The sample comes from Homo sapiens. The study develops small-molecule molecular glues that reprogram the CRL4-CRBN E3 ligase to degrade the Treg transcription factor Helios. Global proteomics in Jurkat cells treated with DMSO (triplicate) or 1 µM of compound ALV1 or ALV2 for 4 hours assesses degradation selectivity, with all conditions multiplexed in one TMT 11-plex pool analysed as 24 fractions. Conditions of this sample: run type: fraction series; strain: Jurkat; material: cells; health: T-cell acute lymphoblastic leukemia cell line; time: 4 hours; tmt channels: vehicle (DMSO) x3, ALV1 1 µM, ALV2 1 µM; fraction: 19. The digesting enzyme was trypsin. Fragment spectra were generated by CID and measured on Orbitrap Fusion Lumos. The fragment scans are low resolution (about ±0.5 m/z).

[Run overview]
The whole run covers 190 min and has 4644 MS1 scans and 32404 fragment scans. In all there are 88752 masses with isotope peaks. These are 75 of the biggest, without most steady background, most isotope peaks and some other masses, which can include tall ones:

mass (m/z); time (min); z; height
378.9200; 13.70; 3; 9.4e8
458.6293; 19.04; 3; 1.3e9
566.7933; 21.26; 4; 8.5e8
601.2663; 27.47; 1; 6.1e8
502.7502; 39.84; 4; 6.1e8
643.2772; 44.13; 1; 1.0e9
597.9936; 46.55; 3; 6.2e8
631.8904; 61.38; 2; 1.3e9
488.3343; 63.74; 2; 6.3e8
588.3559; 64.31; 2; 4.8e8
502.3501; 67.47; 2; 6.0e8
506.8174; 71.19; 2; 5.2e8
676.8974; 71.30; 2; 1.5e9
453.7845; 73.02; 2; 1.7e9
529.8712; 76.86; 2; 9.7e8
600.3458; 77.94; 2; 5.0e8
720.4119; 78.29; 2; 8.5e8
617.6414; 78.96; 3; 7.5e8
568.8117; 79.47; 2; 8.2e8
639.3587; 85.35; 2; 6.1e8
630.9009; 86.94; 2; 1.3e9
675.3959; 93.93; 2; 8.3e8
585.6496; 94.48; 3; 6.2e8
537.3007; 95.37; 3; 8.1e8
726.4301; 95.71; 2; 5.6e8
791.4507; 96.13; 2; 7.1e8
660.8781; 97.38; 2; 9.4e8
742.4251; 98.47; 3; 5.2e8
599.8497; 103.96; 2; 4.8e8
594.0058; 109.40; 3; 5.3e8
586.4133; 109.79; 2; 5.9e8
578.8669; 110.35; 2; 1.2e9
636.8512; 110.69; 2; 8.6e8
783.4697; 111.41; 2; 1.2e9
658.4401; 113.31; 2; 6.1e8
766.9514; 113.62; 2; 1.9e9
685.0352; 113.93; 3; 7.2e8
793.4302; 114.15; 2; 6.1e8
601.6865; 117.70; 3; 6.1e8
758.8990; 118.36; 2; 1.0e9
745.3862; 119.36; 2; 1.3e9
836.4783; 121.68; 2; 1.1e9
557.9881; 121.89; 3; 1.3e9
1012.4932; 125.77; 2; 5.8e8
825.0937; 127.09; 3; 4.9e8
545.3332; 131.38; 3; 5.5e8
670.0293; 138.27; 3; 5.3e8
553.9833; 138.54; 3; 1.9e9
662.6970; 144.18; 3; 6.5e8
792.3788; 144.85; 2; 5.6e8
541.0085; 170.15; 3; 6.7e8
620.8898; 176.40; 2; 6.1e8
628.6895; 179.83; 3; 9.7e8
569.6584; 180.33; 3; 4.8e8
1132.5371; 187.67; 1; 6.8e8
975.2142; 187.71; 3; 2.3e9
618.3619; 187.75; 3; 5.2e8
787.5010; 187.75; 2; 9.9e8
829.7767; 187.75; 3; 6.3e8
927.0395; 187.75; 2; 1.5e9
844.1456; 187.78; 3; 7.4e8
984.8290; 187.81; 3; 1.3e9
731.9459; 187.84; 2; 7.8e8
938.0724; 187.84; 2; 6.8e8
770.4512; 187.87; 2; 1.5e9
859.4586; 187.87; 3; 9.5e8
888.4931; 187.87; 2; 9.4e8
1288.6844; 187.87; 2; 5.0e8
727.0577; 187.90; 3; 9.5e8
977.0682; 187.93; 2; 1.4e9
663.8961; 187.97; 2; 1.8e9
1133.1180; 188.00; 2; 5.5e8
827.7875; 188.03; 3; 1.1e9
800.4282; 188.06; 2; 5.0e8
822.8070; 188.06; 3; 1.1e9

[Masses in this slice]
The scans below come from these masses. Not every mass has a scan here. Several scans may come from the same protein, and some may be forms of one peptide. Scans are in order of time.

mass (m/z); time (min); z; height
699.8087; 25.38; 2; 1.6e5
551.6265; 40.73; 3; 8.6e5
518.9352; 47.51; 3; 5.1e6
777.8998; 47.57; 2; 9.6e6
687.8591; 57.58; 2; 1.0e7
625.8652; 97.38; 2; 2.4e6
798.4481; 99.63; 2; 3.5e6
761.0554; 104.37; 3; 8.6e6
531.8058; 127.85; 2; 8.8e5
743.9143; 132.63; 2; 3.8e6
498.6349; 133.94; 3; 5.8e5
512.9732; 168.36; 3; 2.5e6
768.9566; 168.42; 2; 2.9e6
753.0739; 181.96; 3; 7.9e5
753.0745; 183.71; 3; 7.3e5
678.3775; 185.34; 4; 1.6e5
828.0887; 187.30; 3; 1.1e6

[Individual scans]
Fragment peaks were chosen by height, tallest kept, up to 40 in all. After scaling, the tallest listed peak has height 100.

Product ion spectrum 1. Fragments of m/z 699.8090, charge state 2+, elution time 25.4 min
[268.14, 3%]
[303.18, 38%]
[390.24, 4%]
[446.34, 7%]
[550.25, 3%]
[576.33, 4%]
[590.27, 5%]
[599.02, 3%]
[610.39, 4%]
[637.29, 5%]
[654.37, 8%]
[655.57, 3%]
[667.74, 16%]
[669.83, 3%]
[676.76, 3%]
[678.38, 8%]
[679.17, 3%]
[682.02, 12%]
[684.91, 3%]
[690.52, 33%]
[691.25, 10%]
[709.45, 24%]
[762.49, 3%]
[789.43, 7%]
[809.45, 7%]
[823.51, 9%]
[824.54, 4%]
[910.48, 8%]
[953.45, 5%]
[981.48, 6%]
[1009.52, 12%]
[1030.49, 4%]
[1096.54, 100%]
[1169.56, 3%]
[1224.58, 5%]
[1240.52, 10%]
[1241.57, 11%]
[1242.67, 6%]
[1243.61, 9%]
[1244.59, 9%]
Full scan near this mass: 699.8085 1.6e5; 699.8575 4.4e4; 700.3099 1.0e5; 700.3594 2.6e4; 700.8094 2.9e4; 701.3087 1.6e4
Top candidate: [+229.1629]-C[+57.0215]C[+57.0215]SWSADGAR
Probability correct: 99%
Protein: Apoptotic protease-activating factor 1 (APAF1, O14727)
What each peak is: y3 303.18, b1 390.24, b2 550.25, y6 576.33, b3 637.29, precursor-H2O(2+) 690.52, y7 762.49, b4 823.51, b4+i 824.54, b5 910.48, a6 953.45, b6 981.48, y9 1009.52, b7 1096.54, b9 1224.58

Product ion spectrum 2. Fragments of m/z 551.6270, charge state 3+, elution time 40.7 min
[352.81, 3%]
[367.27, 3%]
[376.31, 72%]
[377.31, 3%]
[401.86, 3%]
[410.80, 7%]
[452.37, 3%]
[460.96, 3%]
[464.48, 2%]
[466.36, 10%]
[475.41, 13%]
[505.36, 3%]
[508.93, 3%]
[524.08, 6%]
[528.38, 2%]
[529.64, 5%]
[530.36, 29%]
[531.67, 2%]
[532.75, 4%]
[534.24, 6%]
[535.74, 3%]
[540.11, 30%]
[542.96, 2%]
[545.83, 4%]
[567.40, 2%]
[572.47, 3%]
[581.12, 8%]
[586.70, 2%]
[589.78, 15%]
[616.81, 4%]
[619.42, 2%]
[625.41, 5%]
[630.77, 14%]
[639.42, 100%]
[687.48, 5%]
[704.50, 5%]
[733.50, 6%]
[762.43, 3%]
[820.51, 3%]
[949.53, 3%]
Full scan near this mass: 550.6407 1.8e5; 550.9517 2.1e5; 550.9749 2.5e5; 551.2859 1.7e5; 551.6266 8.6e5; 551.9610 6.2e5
Top candidate: [+229.1629]-FQNNSEDNVK[+229.1629]
Probability correct: 99%
Protein: GRIP and coiled-coil domain-containing protein 2 (GCC2, Q8IWJ2)
What each peak is: y4(2+) 352.81, y1 376.31, b5(2+) 410.80, y6(2+) 460.96, b6-H2O(2+) 466.36, y2 475.41, b2 505.36, y3-NH3 572.47, b8(2+) 589.78, b3 619.42, y4-NH3 687.48, y4 704.50, b4 733.50, b5 820.51, b6 949.53

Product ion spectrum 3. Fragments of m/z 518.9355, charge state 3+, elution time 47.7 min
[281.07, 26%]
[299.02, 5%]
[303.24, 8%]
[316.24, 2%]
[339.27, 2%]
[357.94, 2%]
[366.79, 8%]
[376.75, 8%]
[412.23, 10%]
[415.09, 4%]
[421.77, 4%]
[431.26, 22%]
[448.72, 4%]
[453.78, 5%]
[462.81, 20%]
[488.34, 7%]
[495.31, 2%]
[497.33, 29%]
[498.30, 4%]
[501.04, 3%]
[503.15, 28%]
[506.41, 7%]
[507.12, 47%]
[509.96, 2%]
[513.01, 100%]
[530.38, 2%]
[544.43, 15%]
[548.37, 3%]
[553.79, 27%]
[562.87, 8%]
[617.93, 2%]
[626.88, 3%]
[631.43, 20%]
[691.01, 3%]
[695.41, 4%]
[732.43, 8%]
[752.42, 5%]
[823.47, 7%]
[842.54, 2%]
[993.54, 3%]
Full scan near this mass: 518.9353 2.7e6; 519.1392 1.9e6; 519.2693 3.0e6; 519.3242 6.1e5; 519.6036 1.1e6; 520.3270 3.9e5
Top candidate: [+229.1629]-C[+57.0215]GTFGATSLQQR
Probability correct: 99%
Protein: Dynein axonemal assembly factor 10 (DNAAF10, Q96MX6)
What each peak is: y2 303.24, y5(2+) 316.24, y6(2+) 366.79, b6(2+) 412.23, y8-H2O(2+) 421.77, y3 431.26, b7-H2O(2+) 453.78, b7(2+) 462.81, b8-H2O(2+) 497.33, b8(2+) 506.41, precursor-H2O(3+) 513.01, b3-H2O 530.38, y4 544.43, b3 548.37, b9-H2O(2+) 553.79, b9(2+) 562.87, b10-H2O(2+) 617.93, b10(2+) 626.88, y5 631.43, b11(2+) 691.01, b4 695.41, y6 732.43, b5 752.42, b6 823.47, y8-H2O 842.54, b8-H2O 993.54

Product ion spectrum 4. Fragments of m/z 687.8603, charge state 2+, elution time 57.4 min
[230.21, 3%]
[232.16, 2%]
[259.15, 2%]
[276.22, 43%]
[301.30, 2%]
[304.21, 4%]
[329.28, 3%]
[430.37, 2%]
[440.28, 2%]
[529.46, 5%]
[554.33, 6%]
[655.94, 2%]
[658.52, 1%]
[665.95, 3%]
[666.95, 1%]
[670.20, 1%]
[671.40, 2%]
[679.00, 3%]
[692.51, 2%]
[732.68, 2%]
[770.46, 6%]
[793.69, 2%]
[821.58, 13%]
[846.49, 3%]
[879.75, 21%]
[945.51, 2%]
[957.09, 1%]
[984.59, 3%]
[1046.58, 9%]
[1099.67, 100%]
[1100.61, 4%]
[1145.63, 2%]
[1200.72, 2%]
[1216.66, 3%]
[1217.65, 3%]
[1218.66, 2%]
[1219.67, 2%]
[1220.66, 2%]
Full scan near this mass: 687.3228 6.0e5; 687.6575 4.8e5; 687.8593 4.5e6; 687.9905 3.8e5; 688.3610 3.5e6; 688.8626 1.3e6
Top candidate: [+229.1629]-VTVYEYDTR
Probability correct: 99%
Protein: Kelch repeat and BTB domain-containing protein 7 (KBTBD7, Q8WVZ9)
What each peak is: y2-NH3 259.15, y2 276.22, a1 301.30, b1 329.28, b2 430.37, b3 529.46, y4 554.33, precursor-H2O(2+) 679.00, b4 692.51, b5 821.58, y6 846.49, b6 984.59, y8 1046.58, b7 1099.67, b7+i 1100.61, b8 1200.72

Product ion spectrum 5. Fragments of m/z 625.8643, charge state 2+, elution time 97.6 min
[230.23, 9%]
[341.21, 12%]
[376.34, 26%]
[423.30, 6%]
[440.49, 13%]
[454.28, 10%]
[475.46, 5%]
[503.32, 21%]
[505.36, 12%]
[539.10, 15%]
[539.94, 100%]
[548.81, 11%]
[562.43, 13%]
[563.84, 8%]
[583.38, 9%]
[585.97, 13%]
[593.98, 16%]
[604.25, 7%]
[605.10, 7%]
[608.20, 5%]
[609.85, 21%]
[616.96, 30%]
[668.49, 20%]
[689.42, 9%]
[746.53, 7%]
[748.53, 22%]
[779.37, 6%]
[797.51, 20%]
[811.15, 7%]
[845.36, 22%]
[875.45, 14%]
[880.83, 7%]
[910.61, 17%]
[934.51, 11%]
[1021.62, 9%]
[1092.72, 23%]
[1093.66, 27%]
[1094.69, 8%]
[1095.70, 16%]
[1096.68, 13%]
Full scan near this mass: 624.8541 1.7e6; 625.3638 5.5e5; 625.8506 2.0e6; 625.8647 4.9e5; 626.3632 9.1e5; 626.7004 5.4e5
Top candidate: NLLLEYEK[+229.1629]
Probability correct: 99%
Protein: GRIP and coiled-coil domain-containing protein 2 (GCC2, Q8IWJ2)
What each peak is: b3 341.21, y1 376.34, b4 454.28, y2 505.36, b5 583.38, precursor-H2O(2+) 616.96, y3 668.49, b6 746.53, y4-H2O 779.37, y4 797.51, b7 875.45, y5 910.61

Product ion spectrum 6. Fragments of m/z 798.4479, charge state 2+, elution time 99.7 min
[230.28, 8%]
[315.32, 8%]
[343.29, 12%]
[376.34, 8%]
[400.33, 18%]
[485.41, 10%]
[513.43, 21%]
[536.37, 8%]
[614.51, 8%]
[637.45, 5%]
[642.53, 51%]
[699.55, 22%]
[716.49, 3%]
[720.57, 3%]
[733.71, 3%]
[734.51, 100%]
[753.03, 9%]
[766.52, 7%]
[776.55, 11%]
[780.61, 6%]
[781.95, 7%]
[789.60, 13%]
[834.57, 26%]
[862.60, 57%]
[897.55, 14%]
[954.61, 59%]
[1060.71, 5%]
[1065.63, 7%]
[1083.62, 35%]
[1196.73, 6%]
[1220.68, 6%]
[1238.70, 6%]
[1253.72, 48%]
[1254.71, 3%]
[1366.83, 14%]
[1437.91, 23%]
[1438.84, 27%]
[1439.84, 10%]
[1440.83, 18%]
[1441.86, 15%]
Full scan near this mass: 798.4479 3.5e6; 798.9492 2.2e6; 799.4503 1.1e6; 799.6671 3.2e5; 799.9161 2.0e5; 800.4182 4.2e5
Top candidate: [+229.1629]-IGIEGYPTC[+57.0215]K[+229.1629]
Probability correct: 99%
Protein: BTB/POZ domain-containing protein KCTD20 (KCTD20, Q7Z5Y7)
What each peak is: a1 315.32, b1 343.29, y1 376.34, b2 400.33, a3 485.41, b3 513.43, y2 536.37, a4 614.51, y3 637.45, b4 642.53, b5 699.55, y4-H2O 716.49, y4 734.51, precursor-H2O(2+) 789.60, a6 834.57, b6 862.60, y5 897.55, y6 954.61, b8 1060.71, y7-H2O 1065.63, y7 1083.62, y8 1196.73, b9 1220.68, y9 1253.72, y9+i 1254.71

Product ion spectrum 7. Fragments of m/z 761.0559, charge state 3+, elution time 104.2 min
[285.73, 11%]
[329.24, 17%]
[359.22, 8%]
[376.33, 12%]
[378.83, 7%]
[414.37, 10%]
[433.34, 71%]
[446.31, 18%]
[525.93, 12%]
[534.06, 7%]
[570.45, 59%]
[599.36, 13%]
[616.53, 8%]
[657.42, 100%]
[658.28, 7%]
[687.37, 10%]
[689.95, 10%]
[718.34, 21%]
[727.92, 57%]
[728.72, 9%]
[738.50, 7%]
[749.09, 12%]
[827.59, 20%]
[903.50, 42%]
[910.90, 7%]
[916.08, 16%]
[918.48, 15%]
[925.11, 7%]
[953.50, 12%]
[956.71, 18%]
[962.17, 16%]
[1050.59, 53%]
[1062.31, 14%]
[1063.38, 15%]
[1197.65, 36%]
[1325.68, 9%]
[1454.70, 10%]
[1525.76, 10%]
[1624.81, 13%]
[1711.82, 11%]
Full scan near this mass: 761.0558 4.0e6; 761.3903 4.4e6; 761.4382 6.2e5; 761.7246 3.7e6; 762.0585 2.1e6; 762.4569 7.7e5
Top candidate: [+229.1629]-ESPGSSEFFQEAVSHGK[+229.1629]
Probability correct: 99%
Protein: Mesoderm induction early response protein 1 (MIER1, Q8N108)
What each peak is: y3(2+) 285.73, y4(2+) 329.24, y1 376.33, y5(2+) 378.83, y6(2+) 414.37, y2 433.34, b2 446.31, b8(2+) 525.93, y8-H2O(2+) 534.06, y3 570.45, b9(2+) 599.36, y9(2+) 616.53, y4 657.42, y4+i 658.28, b5 687.37, y10(2+) 689.95, b11(2+) 727.92, y5-H2O 738.50, y6 827.59, b7 903.50, b15-H2O(2+) 916.08, y15(2+) 918.48, b15(2+) 925.11, y7 956.71, y16(2+) 962.17, b8 1050.59, b9 1197.65, b10 1325.68, b11 1454.70, b12 1525.76, b13 1624.81, b14 1711.82

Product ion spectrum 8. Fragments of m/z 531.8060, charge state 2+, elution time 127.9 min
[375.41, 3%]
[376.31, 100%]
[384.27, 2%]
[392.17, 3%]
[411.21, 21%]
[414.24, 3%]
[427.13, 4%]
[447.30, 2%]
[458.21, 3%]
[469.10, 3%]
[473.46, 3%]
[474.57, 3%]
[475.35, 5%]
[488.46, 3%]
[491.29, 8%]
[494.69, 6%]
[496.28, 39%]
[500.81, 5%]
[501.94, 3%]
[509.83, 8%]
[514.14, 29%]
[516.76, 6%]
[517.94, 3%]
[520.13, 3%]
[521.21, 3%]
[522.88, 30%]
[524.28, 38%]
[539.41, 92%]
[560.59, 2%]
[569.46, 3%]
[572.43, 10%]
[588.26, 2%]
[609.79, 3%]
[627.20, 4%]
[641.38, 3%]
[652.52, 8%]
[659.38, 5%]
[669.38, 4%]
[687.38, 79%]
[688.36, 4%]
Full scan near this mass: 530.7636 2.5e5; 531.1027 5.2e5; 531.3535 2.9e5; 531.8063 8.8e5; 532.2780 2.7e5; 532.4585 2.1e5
Top candidate: not identified

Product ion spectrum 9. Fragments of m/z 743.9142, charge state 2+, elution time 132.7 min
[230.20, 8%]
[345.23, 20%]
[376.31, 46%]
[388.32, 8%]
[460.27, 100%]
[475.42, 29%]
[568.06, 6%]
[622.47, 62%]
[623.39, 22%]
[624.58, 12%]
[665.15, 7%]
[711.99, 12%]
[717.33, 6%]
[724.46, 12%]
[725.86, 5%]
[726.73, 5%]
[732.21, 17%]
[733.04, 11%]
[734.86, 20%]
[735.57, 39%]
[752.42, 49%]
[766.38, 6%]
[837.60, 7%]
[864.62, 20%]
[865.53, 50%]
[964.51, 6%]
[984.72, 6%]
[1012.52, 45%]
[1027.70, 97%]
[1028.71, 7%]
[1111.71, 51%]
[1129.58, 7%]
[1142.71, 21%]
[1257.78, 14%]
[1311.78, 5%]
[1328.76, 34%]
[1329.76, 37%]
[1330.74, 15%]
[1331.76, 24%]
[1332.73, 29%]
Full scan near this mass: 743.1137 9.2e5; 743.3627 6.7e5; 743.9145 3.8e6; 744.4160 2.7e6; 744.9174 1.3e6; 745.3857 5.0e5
Top candidate: [+229.1629]-DDYEIFVK[+229.1629]
Probability correct: 99%
Protein: Protein SON (SON, P18583)
What each peak is: b1 345.23, y1 376.31, b2 460.27, y2 475.42, y3 622.47, b3 623.39, b3+i 624.58, a4 724.46, precursor-H2O(2+) 734.86, y4 735.57, b4 752.42, a5 837.60, y5 864.62, b5 865.53, b6 1012.52, y6 1027.70, y6+i 1028.71, b7 1111.71, y7 1142.71

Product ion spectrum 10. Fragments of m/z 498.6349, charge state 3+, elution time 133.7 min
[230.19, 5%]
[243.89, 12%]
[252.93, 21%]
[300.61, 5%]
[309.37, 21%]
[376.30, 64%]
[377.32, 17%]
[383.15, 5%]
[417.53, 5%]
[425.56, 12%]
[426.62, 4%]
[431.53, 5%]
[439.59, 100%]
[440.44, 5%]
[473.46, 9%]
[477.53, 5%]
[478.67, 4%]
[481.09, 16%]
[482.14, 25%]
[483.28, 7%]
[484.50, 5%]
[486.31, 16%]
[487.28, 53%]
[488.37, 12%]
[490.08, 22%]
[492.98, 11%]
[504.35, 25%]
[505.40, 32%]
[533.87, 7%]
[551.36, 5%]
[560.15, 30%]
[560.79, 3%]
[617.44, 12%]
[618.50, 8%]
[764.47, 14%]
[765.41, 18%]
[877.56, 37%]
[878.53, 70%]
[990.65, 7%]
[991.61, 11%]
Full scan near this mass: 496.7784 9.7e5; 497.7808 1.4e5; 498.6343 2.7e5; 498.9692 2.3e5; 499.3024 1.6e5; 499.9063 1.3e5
Top candidate: K[+229.1629]QM[+15.9949]MLIQK[+229.1629]
Probability correct: 40%
Protein: GRIP and coiled-coil domain-containing protein 2 (GCC2, Q8IWJ2), if the peptide is right
What each peak is: b2(2+) 243.89, y2(2+) 252.93, y3(2+) 309.37, y1 376.30, y1+i 377.32, y5(2+) 431.53, b5(2+) 439.59, b2 486.31, precursor-H2O(3+) 492.98, y2 504.35, y3 617.44, b4 764.47, b5 877.56, b6 990.65, y6-NH3 991.61

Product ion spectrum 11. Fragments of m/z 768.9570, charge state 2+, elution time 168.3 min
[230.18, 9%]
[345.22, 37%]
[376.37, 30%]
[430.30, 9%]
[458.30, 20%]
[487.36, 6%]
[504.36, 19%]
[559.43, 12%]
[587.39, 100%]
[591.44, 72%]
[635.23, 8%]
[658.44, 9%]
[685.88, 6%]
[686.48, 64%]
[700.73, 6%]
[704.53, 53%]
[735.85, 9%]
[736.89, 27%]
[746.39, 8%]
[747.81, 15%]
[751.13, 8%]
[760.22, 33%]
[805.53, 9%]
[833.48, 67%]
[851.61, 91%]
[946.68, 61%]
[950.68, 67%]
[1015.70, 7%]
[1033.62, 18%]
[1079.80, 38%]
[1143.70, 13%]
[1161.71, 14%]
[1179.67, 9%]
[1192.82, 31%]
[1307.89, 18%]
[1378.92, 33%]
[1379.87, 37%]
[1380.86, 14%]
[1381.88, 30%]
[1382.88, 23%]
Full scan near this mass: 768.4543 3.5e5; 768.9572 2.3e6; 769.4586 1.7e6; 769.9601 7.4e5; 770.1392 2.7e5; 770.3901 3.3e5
Top candidate: [+229.1629]-DLEVFLSQK[+229.1629]
Probability correct: 99%
Protein: GRIP and coiled-coil domain-containing protein 2 (GCC2, Q8IWJ2)
What each peak is: b1 345.22, y1 376.37, a2 430.30, b2 458.30, y2-NH3 487.36, y2 504.36, a3 559.43, b3 587.39, y3 591.44, a4 658.44, b4 686.48, y4 704.53, precursor-H2O(2+) 760.22, a5 805.53, b5 833.48, y5 851.61, b6 946.68, y6 950.68, b7-H2O 1015.70, b7 1033.62, y7 1079.80, b8-H2O 1143.70, b8 1161.71, y8 1192.82

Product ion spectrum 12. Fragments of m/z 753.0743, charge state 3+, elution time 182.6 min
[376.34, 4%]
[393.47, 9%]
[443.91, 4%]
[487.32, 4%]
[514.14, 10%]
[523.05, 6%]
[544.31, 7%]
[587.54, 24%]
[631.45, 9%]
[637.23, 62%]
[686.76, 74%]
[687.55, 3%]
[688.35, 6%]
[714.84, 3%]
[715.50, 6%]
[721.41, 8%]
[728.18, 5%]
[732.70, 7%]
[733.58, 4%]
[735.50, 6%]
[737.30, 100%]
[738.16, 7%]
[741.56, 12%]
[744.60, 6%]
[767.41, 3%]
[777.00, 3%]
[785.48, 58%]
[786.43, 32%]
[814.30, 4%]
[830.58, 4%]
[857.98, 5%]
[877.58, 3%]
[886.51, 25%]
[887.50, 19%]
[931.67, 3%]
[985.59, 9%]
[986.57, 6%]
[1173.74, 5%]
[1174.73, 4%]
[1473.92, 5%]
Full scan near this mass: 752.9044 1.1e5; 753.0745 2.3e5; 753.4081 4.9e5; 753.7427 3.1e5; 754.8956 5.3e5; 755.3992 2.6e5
Top candidate: [+229.1629]-LLC[+57.0215]DVTIEVVTPGSGPGTGR
Probability correct: 99%
Protein: Kelch repeat and BTB domain-containing protein 7 (KBTBD7, Q8WVZ9) (or a close relative)
What each peak is: y9(2+) 393.47, y10(2+) 443.91, y5 487.32, y6 544.31, b8(2+) 587.54, y7 631.45, b9(2+) 637.23, b10(2+) 686.76, y8 688.35, b11-H2O(2+) 728.18, b11(2+) 737.30, y9-H2O 767.41, y9 785.48, y9+i 786.43, b13(2+) 814.30, b5 830.58, y10 886.51, b6 931.67, y11 985.59, y11+i 986.57, b8 1173.74, b8+i 1174.73

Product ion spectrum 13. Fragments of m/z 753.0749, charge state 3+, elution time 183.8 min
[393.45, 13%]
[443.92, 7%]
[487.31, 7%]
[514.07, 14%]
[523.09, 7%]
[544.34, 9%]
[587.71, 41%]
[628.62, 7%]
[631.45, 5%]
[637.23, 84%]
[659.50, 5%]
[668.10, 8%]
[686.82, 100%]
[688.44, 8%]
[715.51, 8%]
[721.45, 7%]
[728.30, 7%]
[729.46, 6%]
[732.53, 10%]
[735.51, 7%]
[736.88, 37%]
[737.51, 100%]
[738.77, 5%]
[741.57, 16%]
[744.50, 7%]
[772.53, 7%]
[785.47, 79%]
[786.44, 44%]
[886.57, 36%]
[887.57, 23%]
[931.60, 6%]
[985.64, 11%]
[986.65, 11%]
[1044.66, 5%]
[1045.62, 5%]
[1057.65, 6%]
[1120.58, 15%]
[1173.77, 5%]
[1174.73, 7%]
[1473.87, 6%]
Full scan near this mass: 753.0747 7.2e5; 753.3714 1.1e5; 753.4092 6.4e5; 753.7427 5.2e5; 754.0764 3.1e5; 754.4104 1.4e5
Same precursor as scan 12. Recurring here: scan 12's y6, y7, y8, y9, y9(2+), y10, y10(2+) and y11.
Top candidate: [+229.1629]-LLC[+57.0215]DVTIEVVTPGSGPGTGR
Probability correct: 99%
Protein: Kelch repeat and BTB domain-containing protein 7 (KBTBD7, Q8WVZ9) (or a close relative)
What each peak is: y9(2+) 393.45, y10(2+) 443.92, y5 487.31, b7-H2O(2+) 514.07, y6 544.34, y7 631.45, b9(2+) 637.23, b10(2+) 686.82, y8 688.44, b11(2+) 736.88, y9 785.47, y9+i 786.44, y10 886.57, y10+i 887.57, b6 931.60, y11 985.64, b7 1044.66, b8 1173.77

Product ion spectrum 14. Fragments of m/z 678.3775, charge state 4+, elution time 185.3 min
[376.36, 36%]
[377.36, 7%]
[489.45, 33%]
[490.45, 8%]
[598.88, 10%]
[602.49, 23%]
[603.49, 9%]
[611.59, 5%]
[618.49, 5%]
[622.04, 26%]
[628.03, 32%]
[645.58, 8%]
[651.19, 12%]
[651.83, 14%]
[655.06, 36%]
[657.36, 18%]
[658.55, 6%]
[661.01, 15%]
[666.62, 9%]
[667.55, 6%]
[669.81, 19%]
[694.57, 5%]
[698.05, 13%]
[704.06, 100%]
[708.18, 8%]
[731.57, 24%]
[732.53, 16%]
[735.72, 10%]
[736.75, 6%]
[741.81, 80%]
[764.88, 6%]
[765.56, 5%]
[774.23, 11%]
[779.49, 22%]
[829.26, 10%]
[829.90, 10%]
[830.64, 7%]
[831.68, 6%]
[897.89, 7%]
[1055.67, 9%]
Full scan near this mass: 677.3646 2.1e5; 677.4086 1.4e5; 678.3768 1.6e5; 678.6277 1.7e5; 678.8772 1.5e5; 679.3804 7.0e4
Top candidate: [+229.1629]-ITGEC[+57.0215]SSSIHLLEHSVELLK[+229.1629]
Probability correct: 99%
Protein: Focadhesin (FOCAD, Q5VW36)
What each peak is: y1 376.36, y1+i 377.36, y2 489.45, y2+i 490.45, b14(3+) 598.88, y3 602.49, y3+i 603.49, b15(3+) 628.03, b10(2+) 651.19, b16(3+) 661.01, y16(3+) 694.57, b17(3+) 704.06, b11(2+) 708.18, y4 731.57, b18(3+) 741.81, y11(2+) 774.23, b19(3+) 779.49, b13(2+) 829.26, b14(2+) 897.89

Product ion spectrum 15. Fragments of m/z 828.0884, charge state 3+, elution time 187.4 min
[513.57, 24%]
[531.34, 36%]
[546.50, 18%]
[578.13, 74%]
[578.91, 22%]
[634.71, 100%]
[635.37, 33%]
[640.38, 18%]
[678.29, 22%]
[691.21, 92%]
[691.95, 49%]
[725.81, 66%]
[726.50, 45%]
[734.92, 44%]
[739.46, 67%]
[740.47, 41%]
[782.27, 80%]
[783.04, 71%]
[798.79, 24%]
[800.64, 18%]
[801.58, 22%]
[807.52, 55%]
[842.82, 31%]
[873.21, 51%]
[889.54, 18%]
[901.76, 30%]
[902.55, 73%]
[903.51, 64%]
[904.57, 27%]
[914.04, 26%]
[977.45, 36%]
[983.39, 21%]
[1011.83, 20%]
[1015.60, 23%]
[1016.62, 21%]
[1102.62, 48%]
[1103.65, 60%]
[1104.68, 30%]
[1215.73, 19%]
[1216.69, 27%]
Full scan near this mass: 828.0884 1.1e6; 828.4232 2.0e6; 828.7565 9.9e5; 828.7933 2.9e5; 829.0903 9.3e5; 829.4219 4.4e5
Top candidate: [+229.1629]-EGDM[+15.9949]PIHELLSLYGYGSTVR
Probability correct: 99%
Protein: Mesoderm induction early response protein 1 (MIER1, Q8N108)
What each peak is: b7(2+) 513.57, b3 531.34, b8(2+) 578.13, b9(2+) 634.71, b4 678.29, b10(2+) 691.21, y7 739.46, y7+i 740.47, y8 902.55, y9 1015.60, y10 1102.62, y11 1215.73

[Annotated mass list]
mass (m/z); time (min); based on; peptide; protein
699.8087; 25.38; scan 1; [+229.1629]-C[+57.0215]C[+57.0215]SWSADGAR; APAF1
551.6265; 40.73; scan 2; [+229.1629]-FQNNSEDNVK[+229.1629]; GCC2
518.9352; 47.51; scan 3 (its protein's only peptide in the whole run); [+229.1629]-C[+57.0215]GTFGATSLQQR; DNAAF10 (rests on one peptide)
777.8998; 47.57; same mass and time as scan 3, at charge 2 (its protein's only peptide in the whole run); [+229.1629]-C[+57.0215]GTFGATSLQQR; DNAAF10 (rests on one peptide)
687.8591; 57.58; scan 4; [+229.1629]-VTVYEYDTR; KBTBD7
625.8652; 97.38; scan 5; NLLLEYEK[+229.1629]; GCC2
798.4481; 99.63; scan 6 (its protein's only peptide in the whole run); [+229.1629]-IGIEGYPTC[+57.0215]K[+229.1629]; KCTD20 (rests on one peptide)
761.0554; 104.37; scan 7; [+229.1629]-ESPGSSEFFQEAVSHGK[+229.1629]; MIER1
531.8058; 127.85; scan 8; no label; -
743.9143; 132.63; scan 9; [+229.1629]-DDYEIFVK[+229.1629]; SON
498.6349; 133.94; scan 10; K[+229.1629]QM[+15.9949]MLIQK[+229.1629] (only a guess); GCC2, if the peptide is right
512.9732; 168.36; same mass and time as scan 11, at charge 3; [+229.1629]-DLEVFLSQK[+229.1629]; GCC2
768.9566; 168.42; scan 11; [+229.1629]-DLEVFLSQK[+229.1629]; GCC2
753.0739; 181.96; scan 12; [+229.1629]-LLC[+57.0215]DVTIEVVTPGSGPGTGR; KBTBD7 (or a close relative)
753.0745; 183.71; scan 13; [+229.1629]-LLC[+57.0215]DVTIEVVTPGSGPGTGR; KBTBD7 (or a close relative)
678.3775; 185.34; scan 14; [+229.1629]-ITGEC[+57.0215]SSSIHLLEHSVELLK[+229.1629]; FOCAD
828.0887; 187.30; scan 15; [+229.1629]-EGDM[+15.9949]PIHELLSLYGYGSTVR; MIER1

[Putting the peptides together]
- Scans 2, 5 and 11: 3 peptides of GRIP and coiled-coil domain-containing protein 2 (GCC2, Q8IWJ2). These scans cover residues 172-181, 707-715 and 1021-1028 of its 1684 residues. Scan 10 may belong here too.
- Scans 4, 12 and 13: 2 peptides of Kelch repeat and BTB domain-containing protein 7 (KBTBD7, Q8WVZ9). These scans cover residues 61-80 and 583-591 of its 684 residues. 1 of the peptides could also come from a close relative.
- Scans 7 and 15: 2 peptides of Mesoderm induction early response protein 1 (MIER1, Q8N108). These scans cover residues 61-80 and 487-503 of its 512 residues.